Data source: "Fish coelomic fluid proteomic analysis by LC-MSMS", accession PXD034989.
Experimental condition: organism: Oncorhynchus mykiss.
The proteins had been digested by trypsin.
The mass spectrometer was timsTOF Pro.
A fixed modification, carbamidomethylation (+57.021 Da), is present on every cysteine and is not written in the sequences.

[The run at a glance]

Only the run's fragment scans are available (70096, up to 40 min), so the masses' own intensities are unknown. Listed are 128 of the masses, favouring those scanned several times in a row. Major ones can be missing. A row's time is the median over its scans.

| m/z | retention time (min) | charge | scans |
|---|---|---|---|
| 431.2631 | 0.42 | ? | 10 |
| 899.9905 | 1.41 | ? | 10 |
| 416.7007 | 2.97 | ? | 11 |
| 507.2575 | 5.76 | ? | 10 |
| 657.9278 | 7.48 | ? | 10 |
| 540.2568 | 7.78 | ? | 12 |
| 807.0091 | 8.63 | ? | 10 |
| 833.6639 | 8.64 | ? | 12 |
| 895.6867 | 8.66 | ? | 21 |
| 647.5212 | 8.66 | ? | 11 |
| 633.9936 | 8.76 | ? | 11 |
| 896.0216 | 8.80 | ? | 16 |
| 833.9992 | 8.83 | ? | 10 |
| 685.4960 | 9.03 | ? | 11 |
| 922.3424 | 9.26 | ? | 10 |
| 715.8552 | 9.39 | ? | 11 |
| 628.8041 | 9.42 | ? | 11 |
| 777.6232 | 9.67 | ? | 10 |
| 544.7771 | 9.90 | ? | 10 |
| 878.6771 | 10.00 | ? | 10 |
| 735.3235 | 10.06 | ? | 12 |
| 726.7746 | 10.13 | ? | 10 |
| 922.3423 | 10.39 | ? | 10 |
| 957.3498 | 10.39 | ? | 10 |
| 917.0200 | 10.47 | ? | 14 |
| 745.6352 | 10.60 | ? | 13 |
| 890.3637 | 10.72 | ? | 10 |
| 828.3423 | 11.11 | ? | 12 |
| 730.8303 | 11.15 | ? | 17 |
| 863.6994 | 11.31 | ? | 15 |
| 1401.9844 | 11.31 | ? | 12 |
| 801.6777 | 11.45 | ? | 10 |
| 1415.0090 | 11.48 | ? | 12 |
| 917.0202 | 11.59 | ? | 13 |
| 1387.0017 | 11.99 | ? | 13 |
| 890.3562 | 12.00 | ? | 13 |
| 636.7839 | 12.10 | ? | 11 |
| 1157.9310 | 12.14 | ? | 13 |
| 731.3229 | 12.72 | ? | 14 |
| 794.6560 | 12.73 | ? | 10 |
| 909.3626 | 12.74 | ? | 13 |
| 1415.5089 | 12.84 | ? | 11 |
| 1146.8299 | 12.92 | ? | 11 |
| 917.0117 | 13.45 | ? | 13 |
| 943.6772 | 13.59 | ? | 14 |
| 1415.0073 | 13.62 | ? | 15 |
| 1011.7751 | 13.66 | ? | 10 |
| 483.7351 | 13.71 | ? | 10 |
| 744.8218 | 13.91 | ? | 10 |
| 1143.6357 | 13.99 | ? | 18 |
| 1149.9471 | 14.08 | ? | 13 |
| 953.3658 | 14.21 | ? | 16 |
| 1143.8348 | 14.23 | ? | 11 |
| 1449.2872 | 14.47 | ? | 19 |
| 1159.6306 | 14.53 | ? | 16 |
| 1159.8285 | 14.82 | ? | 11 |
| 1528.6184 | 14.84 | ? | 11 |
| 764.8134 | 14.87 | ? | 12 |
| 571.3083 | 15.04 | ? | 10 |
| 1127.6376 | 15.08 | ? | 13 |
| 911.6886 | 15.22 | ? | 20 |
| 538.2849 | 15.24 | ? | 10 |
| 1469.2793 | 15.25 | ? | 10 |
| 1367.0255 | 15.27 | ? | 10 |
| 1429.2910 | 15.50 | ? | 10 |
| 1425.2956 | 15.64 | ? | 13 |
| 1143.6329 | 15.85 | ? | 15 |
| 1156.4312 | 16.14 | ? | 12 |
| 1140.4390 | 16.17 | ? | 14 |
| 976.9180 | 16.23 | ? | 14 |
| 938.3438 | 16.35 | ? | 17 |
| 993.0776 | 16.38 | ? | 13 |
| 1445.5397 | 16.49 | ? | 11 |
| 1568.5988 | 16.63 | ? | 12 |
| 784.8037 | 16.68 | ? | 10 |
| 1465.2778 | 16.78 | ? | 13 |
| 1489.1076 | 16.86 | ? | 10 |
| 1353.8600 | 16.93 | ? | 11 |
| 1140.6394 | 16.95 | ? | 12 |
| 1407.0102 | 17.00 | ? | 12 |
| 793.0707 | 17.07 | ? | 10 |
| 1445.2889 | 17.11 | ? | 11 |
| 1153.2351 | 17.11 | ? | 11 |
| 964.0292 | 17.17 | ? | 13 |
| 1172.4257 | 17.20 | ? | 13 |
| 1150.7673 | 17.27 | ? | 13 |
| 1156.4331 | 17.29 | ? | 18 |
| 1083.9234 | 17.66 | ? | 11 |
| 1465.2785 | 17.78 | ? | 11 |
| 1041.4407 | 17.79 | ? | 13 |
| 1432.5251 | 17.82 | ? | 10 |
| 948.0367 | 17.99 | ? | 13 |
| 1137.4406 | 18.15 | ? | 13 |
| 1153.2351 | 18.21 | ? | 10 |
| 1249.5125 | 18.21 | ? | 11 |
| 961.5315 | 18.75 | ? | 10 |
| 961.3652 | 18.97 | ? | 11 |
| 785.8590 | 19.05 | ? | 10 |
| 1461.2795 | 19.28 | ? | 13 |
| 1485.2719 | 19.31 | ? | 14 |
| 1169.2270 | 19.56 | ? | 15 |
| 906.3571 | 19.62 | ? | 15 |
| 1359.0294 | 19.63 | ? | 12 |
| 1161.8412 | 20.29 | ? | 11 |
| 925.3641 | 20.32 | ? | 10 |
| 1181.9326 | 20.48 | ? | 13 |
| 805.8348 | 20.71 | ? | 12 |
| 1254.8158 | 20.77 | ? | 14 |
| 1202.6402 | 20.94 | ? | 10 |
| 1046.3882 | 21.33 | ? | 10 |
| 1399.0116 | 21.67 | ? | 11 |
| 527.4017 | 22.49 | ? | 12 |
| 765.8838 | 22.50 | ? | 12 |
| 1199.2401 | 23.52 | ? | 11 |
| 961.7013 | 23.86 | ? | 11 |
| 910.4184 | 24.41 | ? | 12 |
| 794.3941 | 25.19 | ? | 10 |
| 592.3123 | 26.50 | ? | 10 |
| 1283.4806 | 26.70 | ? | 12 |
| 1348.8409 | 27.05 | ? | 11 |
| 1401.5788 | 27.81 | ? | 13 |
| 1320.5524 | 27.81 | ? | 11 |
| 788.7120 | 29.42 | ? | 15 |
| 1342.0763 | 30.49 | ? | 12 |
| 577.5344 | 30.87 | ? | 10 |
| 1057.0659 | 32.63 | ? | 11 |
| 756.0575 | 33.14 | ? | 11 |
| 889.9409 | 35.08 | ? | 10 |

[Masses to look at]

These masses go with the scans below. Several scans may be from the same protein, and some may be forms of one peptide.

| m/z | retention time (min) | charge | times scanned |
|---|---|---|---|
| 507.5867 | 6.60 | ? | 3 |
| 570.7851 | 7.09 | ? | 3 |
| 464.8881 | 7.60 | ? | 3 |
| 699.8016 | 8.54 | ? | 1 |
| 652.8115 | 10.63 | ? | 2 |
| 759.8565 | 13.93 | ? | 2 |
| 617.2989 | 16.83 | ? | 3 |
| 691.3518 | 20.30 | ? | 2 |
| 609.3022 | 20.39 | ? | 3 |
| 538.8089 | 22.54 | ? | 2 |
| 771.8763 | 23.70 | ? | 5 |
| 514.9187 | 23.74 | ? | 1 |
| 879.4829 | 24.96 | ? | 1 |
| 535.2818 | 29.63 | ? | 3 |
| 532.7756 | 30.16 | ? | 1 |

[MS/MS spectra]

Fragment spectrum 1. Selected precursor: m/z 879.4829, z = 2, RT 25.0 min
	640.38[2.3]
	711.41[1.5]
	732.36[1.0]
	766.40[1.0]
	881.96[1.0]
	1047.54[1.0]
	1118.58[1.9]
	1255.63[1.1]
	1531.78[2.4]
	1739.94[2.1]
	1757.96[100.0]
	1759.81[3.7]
Peptide candidates: {"LLIYHATTLQSGTPSR": "high, 90%"}
Source protein: Ig-like domain-containing protein (GSONMT00035726001, A0A060Z3J5, Oncorhynchus mykiss)
Marked peaks:
732.36,y7+
1047.54,y10+
1118.58,y11+
1255.63,y12+
1531.78,y14+
766.40,y14++
640.38,b5+
711.41,b6+
1757.96,precursor+

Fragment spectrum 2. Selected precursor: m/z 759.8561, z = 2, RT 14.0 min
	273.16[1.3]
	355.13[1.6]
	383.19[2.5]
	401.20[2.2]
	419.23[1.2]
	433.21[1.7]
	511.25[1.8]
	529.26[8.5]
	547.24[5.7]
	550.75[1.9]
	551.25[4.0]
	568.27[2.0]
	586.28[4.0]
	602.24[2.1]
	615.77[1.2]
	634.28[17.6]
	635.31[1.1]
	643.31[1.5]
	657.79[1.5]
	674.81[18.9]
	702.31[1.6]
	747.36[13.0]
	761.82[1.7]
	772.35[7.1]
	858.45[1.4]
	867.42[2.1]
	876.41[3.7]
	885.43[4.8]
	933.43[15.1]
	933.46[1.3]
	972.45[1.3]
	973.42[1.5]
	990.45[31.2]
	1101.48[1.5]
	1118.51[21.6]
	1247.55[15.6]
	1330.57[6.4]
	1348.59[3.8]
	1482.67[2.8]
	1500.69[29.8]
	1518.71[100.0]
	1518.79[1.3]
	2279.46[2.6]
Peptide candidates: {"AVTEQGGELSNEER": "very high, 99%"}
Source protein: 14-3-3 protein beta/alpha-1 (Q6UFZ9, Oncorhynchus mykiss)
Marked peaks:
433.21,y3+
547.24,y4+
634.28,y5+
747.36,y6+
876.41,y7+
933.43,y8+
990.45,y9+
1118.51,y10+
1247.55,y11+
1348.59,y12+
674.81,y12++
401.20,b4+
529.26,b5+
586.28,b6+
643.31,b7+
772.35,b8+
885.43,b9+
972.45,b10+
973.42,y9-NH3+
1101.48,y10-NH3+
550.75,y10-H2O++
551.25,y10-NH3++
615.77,y11-NH3++
1330.57,y12-H2O+
383.19,b4-H2O+
511.25,b5-H2O+
568.27,b6-H2O+
867.42,b9-H2O+
1518.71,precursor+

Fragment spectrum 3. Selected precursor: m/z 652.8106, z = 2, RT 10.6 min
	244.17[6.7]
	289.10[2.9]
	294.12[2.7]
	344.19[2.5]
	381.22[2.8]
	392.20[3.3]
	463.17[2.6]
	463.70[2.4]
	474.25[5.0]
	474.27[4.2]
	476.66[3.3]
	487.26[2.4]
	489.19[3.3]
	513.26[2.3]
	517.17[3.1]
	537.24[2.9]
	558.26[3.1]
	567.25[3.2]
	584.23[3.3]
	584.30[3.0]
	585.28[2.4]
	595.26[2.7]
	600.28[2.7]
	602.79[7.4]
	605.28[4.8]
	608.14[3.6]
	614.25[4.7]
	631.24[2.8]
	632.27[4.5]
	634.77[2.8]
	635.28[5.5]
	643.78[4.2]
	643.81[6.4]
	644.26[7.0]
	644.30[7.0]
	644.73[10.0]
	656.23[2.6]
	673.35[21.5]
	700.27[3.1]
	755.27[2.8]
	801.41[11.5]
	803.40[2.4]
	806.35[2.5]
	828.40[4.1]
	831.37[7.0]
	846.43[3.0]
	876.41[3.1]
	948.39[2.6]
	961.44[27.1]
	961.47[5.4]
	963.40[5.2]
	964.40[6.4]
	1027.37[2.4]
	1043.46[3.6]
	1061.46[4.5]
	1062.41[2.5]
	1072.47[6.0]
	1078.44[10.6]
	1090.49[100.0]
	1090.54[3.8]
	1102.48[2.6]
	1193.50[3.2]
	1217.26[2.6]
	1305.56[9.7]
Peptide candidates: {"TIECQAQTEPK": "very high, 99%"}
Source protein: Complement factor H (LOC110524788, A0A8C7PFP1, Oncorhynchus mykiss)
Marked peaks:
244.17,y2+
474.25,y4+
673.35,y6+
801.41,y7+
961.44,y8+
1090.49,y9+
632.27,b5+
831.37,b7+
1061.46,b9+
584.30,y5-H2O+
585.28,y5-NH3+
392.20,y7-H2O++
1072.47,y9-H2O+
643.81,precursor-H2O++
644.30,precursor-NH3++
289.10,CQ internal

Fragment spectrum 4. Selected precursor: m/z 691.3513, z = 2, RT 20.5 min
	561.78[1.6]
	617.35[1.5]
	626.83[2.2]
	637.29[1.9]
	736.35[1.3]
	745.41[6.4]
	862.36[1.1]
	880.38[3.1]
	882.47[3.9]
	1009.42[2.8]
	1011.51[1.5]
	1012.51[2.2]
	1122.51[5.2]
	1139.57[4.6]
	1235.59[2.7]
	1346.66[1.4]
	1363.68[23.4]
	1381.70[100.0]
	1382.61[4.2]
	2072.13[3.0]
Peptide candidates: {"ELQEHGADELLK": "very high, 99%"}
Source protein: Arp2/3 complex 34 kDa subunit (LOC110495454, A0A8C7P0X0, Oncorhynchus mykiss)
Marked peaks:
617.35,y5+
745.41,y7+
882.47,y8+
1011.51,y9+
1139.57,y10+
626.83,y11++
637.29,b5+
880.38,b8+
1009.42,b9+
1122.51,b10+
1235.59,b11+
561.78,y10-NH3++
862.36,b8-H2O+
1381.70,precursor+

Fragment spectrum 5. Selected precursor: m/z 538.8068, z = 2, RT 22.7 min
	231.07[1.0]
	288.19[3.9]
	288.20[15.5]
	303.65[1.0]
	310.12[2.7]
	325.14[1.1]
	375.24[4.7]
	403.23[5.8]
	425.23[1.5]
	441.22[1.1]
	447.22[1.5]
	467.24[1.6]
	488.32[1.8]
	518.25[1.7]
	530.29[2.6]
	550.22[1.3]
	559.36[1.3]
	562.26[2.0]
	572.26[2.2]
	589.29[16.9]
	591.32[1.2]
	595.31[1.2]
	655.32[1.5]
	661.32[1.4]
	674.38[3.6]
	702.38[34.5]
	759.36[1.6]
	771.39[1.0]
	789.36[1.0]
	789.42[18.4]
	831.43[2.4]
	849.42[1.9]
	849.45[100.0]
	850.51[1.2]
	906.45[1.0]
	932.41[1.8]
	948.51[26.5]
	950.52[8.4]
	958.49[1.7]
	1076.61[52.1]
Peptide candidates: {"KVFLADDIR": "very high, 99%"}
Source protein: LRRCT domain-containing protein (A0A8C7P6S7, Oncorhynchus mykiss)
Marked peaks:
288.20,y2+
403.23,y3+
518.25,y4+
589.29,y5+
702.38,y6+
849.45,y7+
425.23,y7++
948.51,y8+
375.24,b3+
488.32,b4+
559.36,b5+
674.38,b6+
789.42,b7+
572.26,y5-NH3+
831.43,y7-H2O+
771.39,b7-H2O+
530.29,precursor-NH3++
1076.61,precursor+
447.22,FLAD internal

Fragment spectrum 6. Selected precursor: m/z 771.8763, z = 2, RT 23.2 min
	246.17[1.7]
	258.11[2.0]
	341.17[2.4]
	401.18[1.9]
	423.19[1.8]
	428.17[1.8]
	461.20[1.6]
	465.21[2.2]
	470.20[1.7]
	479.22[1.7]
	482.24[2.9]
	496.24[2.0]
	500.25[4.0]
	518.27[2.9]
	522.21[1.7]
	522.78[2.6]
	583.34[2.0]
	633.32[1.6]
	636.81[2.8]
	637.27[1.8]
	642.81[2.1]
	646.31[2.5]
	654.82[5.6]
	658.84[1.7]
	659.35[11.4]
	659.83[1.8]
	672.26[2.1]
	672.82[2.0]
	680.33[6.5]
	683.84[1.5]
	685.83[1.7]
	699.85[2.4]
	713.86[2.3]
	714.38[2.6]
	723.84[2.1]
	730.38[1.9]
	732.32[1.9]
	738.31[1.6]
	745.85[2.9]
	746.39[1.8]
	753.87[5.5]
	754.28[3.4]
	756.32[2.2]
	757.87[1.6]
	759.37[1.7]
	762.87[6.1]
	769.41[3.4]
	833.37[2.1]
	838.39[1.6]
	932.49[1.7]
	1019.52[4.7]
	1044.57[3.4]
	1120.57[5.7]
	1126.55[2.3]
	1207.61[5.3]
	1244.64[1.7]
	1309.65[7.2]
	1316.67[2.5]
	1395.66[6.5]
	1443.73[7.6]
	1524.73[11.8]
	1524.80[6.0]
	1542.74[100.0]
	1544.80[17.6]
Peptide candidates: {"FSTSTSYSLGDHLK": "high, 90%"}
Source protein: Alpha-1-antiproteinase-like protein (antiprot1, A0A8C7PFG9, Oncorhynchus mykiss)
Marked peaks:
769.41,y7+
932.49,y8+
1019.52,y9+
1120.57,y10+
1207.61,y11+
654.82,y12++
1395.66,y13+
423.19,b4+
646.31,y12-NH3++
756.32,b7-H2O+
762.87,precursor-H2O++
1542.74,precursor+

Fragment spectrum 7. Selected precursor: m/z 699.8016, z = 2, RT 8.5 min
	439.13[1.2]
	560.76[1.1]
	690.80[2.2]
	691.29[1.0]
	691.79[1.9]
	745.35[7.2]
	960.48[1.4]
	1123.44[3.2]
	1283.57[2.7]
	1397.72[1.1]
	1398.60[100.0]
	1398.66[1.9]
Peptide candidates: {"DYCSKPEGADTR": "high, 90%"}
Source protein: Complement factor H (LOC110524788, A0A8C7PFP1, Oncorhynchus mykiss)
Marked peaks:
745.35,y7+
960.48,y9+
560.76,y10++
1283.57,y11+
439.13,b3+
1123.44,b10+
690.80,precursor-H2O++
691.29,precursor-NH3++
1398.60,precursor+

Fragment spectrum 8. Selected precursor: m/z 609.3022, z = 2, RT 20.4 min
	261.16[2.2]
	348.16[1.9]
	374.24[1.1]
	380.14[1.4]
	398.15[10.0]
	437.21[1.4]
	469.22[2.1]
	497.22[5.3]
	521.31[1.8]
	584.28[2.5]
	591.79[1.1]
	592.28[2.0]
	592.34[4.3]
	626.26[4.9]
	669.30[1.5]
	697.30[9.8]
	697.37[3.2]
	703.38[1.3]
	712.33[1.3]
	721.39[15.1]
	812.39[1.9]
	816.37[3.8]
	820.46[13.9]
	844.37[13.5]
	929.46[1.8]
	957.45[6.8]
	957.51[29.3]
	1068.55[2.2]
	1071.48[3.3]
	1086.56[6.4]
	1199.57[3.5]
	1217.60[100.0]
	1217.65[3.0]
Peptide candidates: {"MEHVEAFINK": "very high, 99%"}
Source protein: Alpha-1-antiproteinase-like protein (antiprot1, A0A8C7PFG9, Oncorhynchus mykiss)
Marked peaks:
261.16,y2+
521.31,y4+
592.34,y5+
721.39,y6+
820.46,y7+
957.51,y8+
1086.56,y9+
398.15,b3+
497.22,b4+
626.26,b5+
697.30,b6+
844.37,b7+
957.45,b8+
703.38,y6-H2O+
1068.55,y9-H2O+
380.14,b3-H2O+
469.22,a4+
669.30,a6+
816.37,a7+
929.46,a8+
1217.60,precursor+
437.21,HVEA internal

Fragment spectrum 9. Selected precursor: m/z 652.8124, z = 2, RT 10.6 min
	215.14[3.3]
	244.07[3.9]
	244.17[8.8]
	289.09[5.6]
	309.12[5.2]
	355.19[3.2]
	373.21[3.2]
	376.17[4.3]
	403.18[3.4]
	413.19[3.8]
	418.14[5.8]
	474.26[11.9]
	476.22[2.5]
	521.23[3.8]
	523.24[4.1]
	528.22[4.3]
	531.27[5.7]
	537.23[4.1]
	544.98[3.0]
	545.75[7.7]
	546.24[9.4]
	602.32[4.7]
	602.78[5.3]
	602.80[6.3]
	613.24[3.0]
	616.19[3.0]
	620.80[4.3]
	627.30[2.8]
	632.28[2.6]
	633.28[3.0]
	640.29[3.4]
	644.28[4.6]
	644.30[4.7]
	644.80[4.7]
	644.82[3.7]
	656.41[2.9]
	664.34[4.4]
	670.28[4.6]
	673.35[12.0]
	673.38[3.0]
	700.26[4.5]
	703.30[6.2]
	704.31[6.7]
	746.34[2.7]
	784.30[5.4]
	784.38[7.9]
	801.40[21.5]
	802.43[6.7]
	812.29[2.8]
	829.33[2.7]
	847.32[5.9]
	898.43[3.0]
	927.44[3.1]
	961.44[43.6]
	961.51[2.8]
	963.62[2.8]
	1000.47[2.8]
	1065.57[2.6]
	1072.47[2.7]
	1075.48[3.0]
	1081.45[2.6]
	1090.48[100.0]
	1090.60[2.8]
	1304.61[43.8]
The same precursor as scan 3 and at about the same time. Shared peaks include that scan's b5+, y2+, y4+, y6+, y7+, y8+ and y9+.
Peptide candidates: {"TIECQAQTEPK": "very high, 99%"}
Source protein: Complement factor H (LOC110524788, A0A8C7PFP1, Oncorhynchus mykiss)
Marked peaks:
244.17,y2+
373.21,y3+
474.26,y4+
602.32,y5+
673.35,y6+
801.40,y7+
961.44,y8+
1090.48,y9+
545.75,y9++
215.14,b2+
632.28,b5+
703.30,b6+
355.19,y3-H2O+
784.38,y7-NH3+
1072.47,y9-H2O+
537.23,y9-NH3++
644.30,precursor-NH3++
1304.61,precursor+
289.09,CQ internal
418.14,ECQ internal
644.80,precursor-NH3++ isotope

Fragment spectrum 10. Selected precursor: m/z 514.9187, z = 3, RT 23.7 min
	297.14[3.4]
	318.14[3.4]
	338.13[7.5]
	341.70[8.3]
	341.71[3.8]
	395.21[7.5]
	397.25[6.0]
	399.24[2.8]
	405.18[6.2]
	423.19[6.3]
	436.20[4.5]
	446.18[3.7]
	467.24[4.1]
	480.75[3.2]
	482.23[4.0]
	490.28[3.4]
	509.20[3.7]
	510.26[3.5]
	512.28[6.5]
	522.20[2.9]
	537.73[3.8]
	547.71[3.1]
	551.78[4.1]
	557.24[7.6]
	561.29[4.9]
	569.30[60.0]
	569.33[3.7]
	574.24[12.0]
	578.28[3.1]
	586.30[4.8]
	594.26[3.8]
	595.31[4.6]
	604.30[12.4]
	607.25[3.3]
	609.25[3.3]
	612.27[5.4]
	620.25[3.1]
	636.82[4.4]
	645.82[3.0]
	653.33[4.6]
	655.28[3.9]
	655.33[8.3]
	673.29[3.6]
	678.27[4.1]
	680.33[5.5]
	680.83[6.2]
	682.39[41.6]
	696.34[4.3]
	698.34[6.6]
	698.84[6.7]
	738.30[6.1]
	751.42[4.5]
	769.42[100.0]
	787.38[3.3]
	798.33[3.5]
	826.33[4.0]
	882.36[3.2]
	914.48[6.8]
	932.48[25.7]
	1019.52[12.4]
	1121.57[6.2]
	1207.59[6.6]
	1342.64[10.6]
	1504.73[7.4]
Same neutral mass as scan 6, in a different charge state. The peaks in common include that scan's y7+, y8+, y9+ and y11+.
Peptide candidates: {"FSTSTSYSLGDHLK": "very high, 99%"}
Source protein: Alpha-1-antiproteinase-like protein (antiprot1, A0A8C7PFG9, Oncorhynchus mykiss)
Marked peaks:
397.25,y3+
512.28,y4+
569.30,y5+
682.39,y6+
341.70,y6++
769.42,y7+
932.48,y8+
1019.52,y9+
510.26,y9++
1207.59,y11+
604.30,y11++
698.34,y13++
751.42,y7-H2O+
914.48,y8-H2O+
551.78,y10-H2O++
645.82,y12-H2O++
318.14,b3-H2O+
405.18,b4-H2O+
338.13,SYS internal
698.84,y13++ isotope

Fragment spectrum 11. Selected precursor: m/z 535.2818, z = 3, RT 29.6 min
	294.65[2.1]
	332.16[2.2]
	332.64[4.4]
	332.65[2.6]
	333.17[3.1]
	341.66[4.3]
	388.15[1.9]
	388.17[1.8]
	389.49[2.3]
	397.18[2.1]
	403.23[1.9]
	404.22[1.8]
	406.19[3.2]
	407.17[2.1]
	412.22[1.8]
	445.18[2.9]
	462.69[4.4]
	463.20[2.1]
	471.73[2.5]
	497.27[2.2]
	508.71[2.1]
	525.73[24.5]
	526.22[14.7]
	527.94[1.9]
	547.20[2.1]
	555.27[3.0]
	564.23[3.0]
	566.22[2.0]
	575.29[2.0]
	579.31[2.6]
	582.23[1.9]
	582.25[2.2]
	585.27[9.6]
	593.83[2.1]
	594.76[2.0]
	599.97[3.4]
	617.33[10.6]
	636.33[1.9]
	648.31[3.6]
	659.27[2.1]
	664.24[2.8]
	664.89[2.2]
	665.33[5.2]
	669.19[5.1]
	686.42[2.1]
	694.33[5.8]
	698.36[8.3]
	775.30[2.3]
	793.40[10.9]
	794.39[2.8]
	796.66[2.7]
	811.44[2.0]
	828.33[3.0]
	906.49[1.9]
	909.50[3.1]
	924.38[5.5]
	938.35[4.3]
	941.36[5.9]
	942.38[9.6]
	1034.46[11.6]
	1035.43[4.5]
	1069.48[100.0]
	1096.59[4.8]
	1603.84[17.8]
Peptide candidates: {"DVGVHWVILGHSER": "high, 90%"}
Source protein: Triosephosphate isomerase (LOC110489325, A0A060VUA9, Oncorhynchus mykiss)
Marked peaks:
585.27,y5+
698.36,y6+
811.44,y7+
1096.59,y9+
617.33,y10++
694.33,b6+
793.40,b7+
906.49,b8+
1603.84,precursor+

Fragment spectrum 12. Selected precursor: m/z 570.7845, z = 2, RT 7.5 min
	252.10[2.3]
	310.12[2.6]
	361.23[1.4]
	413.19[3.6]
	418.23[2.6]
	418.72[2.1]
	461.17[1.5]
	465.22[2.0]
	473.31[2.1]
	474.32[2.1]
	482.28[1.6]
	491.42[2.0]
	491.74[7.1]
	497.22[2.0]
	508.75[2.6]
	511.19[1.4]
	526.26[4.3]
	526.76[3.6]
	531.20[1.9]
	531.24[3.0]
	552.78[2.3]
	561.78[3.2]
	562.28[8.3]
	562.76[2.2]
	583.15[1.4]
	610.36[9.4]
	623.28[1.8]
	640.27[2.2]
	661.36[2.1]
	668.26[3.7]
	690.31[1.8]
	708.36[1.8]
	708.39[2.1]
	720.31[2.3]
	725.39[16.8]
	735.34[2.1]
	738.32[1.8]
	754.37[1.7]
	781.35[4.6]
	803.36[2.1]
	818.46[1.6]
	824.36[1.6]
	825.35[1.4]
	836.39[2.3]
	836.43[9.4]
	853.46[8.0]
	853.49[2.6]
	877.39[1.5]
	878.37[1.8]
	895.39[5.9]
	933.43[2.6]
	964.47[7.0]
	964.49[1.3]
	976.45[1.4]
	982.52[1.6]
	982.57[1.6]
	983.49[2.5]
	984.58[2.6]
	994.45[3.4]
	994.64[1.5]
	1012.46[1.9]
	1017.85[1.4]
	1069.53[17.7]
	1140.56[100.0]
Peptide candidates: {"ASEENHINVK": "very high, 99%"}
Source protein: Vitellogenin (LOC115192166, A0A674F724, Salmo trutta)
Marked peaks:
473.31,y4+
610.36,y5+
853.46,y7+
491.74,y8++
1069.53,y9+
531.20,b5+
668.26,b6+
781.35,b7+
895.39,b8+
994.45,b9+
836.43,y7-NH3+
418.23,y7-H2O++
418.72,y7-NH3++
964.49,y8-H2O+
526.26,y9-H2O++
526.76,y9-NH3++
877.39,b8-H2O+
878.37,b8-NH3+
976.45,b9-H2O+
561.78,precursor-H2O++
562.28,precursor-NH3++
1140.56,precursor+

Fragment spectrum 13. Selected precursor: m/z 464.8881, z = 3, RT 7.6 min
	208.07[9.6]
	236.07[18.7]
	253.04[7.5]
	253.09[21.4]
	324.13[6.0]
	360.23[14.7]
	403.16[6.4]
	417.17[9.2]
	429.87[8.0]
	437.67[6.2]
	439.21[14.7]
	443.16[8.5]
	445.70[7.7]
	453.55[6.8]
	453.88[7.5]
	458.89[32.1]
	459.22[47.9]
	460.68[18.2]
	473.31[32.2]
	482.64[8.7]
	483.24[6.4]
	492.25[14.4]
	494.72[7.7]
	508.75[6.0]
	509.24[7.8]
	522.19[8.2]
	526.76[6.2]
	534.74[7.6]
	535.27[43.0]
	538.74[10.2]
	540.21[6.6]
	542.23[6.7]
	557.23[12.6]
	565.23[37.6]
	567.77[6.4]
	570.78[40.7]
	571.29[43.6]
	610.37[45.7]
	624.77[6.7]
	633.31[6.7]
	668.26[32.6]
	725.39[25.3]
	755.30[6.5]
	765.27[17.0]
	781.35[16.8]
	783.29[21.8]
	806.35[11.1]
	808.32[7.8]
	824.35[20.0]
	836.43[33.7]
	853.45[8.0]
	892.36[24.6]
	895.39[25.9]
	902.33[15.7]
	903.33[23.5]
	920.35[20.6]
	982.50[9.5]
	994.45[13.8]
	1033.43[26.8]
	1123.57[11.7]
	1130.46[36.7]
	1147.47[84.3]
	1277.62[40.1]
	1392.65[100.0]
Compared with scan 12, the neutral mass is about 252.09 Da heavier. The peaks in common include that scan's y4+, y5+ and y7+. Moved by the same mass: scan 12's b5+ to 783.29 (b7+ here), b6+ to 920.35 (b8+ here), b7+ to 1033.43 (b9+ here), b8+ to 1147.47 (b10+ here).
Peptide candidates: {"DHASEENHINVK": "very high, 99%"}
Source protein: Vitellogenin (LOC115192166, A0A674F724, Salmo trutta)
Marked peaks:
360.23,y3+
473.31,y4+
610.37,y5+
853.45,y7+
982.50,y8+
535.27,y9++
570.78,y10++
1277.62,y11+
253.09,b2+
324.13,b3+
540.21,b5+
783.29,b7+
920.35,b8+
460.68,b8++
1033.43,b9+
1147.47,b10+
836.43,y7-NH3+
483.24,y8-NH3++
526.76,y9-NH3++
522.19,b5-H2O+
765.27,b7-H2O+
902.33,b8-H2O+
903.33,b8-NH3+
1130.46,b10-NH3+
565.23,b10-H2O++
755.30,a7+
892.36,a8+
458.89,precursor-H2O+++
459.22,precursor-NH3+++
1392.65,precursor+
571.29,y10++ isotope

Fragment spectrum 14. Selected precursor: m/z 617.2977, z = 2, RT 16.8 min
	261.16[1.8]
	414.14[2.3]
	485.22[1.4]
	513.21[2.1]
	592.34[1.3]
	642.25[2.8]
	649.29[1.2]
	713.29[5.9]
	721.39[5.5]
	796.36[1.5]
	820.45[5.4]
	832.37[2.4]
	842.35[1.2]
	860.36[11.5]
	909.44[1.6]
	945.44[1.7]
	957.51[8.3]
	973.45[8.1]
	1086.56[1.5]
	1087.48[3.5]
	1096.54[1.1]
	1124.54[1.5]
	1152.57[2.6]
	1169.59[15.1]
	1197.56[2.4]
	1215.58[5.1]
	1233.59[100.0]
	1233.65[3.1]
Relative to scan 8, this peptide measures about 15.99 Da heavier. Recurring here: that scan's y2+, y5+, y6+, y7+, y8+ and y9+. Shifted by that mass: that scan's b3+ to 414.14, b4+ to 513.21, b5+ to 642.25, b6+ to 713.29, b7+ to 860.36.
Peptide candidates: {"M(ox)EHVEAFINK": "very high, 99%"}
Source protein: Alpha-1-antiproteinase-like protein (antiprot1, A0A8C7PFG9, Oncorhynchus mykiss)
Marked peaks:
261.16,y2+
592.34,y5+
721.39,y6+
820.45,y7+
957.51,y8+
1086.56,y9+
414.14,b3+
513.21,b4+
642.25,b5+
713.29,b6+
860.36,b7+
973.45,b8+
1087.48,b9+
649.29,b6-CH4SO+
796.36,b7-CH4SO+
842.35,b7-H2O+
909.44,b8-CH4SO+
485.22,a4+
832.37,a7+
945.44,a8+
1233.59,precursor+

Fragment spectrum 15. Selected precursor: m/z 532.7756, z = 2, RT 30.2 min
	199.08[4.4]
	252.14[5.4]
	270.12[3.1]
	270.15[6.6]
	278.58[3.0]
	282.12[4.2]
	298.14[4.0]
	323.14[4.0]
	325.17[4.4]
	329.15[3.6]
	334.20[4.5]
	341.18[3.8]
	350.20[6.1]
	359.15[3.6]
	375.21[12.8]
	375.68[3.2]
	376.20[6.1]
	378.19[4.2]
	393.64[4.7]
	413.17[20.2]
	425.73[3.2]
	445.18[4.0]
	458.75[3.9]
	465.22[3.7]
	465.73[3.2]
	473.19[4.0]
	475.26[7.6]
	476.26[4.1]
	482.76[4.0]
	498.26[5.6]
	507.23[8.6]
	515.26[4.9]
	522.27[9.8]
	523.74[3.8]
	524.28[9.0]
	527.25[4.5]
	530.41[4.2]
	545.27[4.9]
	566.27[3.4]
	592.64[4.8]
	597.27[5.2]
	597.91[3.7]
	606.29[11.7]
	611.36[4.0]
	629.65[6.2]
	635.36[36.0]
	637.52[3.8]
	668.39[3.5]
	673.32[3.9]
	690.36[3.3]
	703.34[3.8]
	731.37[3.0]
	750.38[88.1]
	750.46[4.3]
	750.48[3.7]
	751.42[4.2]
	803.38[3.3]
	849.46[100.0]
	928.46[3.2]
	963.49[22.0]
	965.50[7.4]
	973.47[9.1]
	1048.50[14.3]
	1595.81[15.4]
Peptide candidates: {"TNVDIFMPK": "very high, 99%"}
Source protein: Alpha-1-antiproteinase-like protein (antiprot1, A0A8C7PFG9, Oncorhynchus mykiss)
Marked peaks:
375.21,y3+
522.27,y4+
635.36,y5+
750.38,y6+
849.46,y7+
963.49,y8+
298.14,b3-NH3+
413.17,b4-NH3+
673.32,b6-NH3+
507.23,DIFM internal

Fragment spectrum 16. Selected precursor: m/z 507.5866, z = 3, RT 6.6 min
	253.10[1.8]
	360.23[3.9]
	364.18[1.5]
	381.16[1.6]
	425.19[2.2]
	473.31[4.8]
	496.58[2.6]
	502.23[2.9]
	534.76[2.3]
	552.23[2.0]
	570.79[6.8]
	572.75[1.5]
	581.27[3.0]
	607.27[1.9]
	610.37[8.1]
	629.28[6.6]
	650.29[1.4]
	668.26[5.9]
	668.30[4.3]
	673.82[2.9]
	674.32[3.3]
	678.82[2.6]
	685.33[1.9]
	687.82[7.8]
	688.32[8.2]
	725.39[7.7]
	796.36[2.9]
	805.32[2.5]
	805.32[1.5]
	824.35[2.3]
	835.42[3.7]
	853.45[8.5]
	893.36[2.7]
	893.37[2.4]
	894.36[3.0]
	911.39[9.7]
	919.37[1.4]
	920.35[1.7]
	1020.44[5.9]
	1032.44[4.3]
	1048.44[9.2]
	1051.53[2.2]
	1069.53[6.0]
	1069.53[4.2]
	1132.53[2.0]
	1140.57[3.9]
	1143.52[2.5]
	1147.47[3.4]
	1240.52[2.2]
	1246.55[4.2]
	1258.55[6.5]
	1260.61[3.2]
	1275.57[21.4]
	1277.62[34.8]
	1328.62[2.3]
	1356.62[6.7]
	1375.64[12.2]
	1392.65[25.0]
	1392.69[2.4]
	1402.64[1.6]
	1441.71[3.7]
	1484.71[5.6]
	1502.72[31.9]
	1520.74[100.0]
Relative to scan 13, the neutral mass is about 128.10 Da heavier. The peaks in common include that scan's y3+, y4+, y5+, y7+, y10++ and y11+. Moved by the same mass: scan 13's b5+ to 668.30 (b6+ here), b7+ to 911.39 (b8+ here), b8+ to 1048.44 (b9+ here), b10+ to 1275.57 (b11+ here).
Peptide candidates: {"KDHASEENHINVK": "very high, 99%"}
Source protein: Vitellogenin (LOC115192166, A0A674F724, Salmo trutta)
Marked peaks:
360.23,y3+
473.31,y4+
610.37,y5+
853.45,y7+
1069.53,y9+
1140.57,y10+
570.79,y10++
1277.62,y11+
1392.65,y12+
668.30,b6+
911.39,b8+
1048.44,b9+
581.27,b10++
1275.57,b11+
687.82,b12++
1260.61,y11-NH3+
1375.64,y12-NH3+
650.29,b6-H2O+
893.37,b8-H2O+
894.36,b8-NH3+
1143.52,b10-H2O+
572.75,b10-NH3++
1258.55,b11-NH3+
629.28,b11-H2O++
1356.62,b12-H2O+
678.82,b12-H2O++
1020.44,a9+
1520.74,precursor+
688.32,b12++ isotope

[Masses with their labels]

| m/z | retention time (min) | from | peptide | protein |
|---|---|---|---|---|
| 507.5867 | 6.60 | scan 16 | KDHASEENHINVK | Vitellogenin (A0A674F724) |
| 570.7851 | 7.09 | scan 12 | ASEENHINVK | Vitellogenin (A0A674F724) |
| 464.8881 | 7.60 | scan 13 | DHASEENHINVK | Vitellogenin (A0A674F724) |
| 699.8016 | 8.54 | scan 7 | DYCSKPEGADTR | Complement factor H (A0A8C7PFP1) |
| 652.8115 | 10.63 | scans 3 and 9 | TIECQAQTEPK | Complement factor H (A0A8C7PFP1) |
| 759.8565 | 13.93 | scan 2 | AVTEQGGELSNEER | 14-3-3 protein beta/alpha-1 (Q6UFZ9) |
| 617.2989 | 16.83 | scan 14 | M(ox)EHVEAFINK | antiprot1 |
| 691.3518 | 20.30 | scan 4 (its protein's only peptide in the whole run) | ELQEHGADELLK | Arp2/3 complex 34 kDa subunit (A0A8C7P0X0) (rests on one peptide) |
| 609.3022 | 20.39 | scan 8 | MEHVEAFINK | antiprot1 |
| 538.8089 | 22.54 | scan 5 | KVFLADDIR | LRRCT domain-containing protein (A0A8C7P6S7) |
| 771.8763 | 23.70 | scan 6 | FSTSTSYSLGDHLK | antiprot1 |
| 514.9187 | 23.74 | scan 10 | FSTSTSYSLGDHLK | antiprot1 |
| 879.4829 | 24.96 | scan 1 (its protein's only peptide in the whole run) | LLIYHATTLQSGTPSR | Ig-like domain-containing protein (A0A060Z3J5) (rests on one peptide) |
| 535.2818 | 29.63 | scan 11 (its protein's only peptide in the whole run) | DVGVHWVILGHSER | Triosephosphate isomerase (A0A060VUA9) (rests on one peptide) |
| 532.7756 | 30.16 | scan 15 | TNVDIFMPK | antiprot1 |

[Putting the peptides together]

- Scans 3, 7 and 9: 2 peptides of Complement factor H (LOC110524788, A0A8C7PFP1, Oncorhynchus mykiss). These scans cover residues 683-694 and 736-746 of its 872 residues.
- Scans 6, 8, 10, 14 and 15: 3 peptides of Alpha-1-antiproteinase-like protein (antiprot1, A0A8C7PFG9, Oncorhynchus mykiss). These scans cover residues 304-313 and 326-348 of its 438 residues.
- Scans 12, 13 and 16: 3 peptides of Vitellogenin (LOC115192166, A0A674F724, Salmo trutta). These scans cover residues 1447-1459 of its 1672 residues.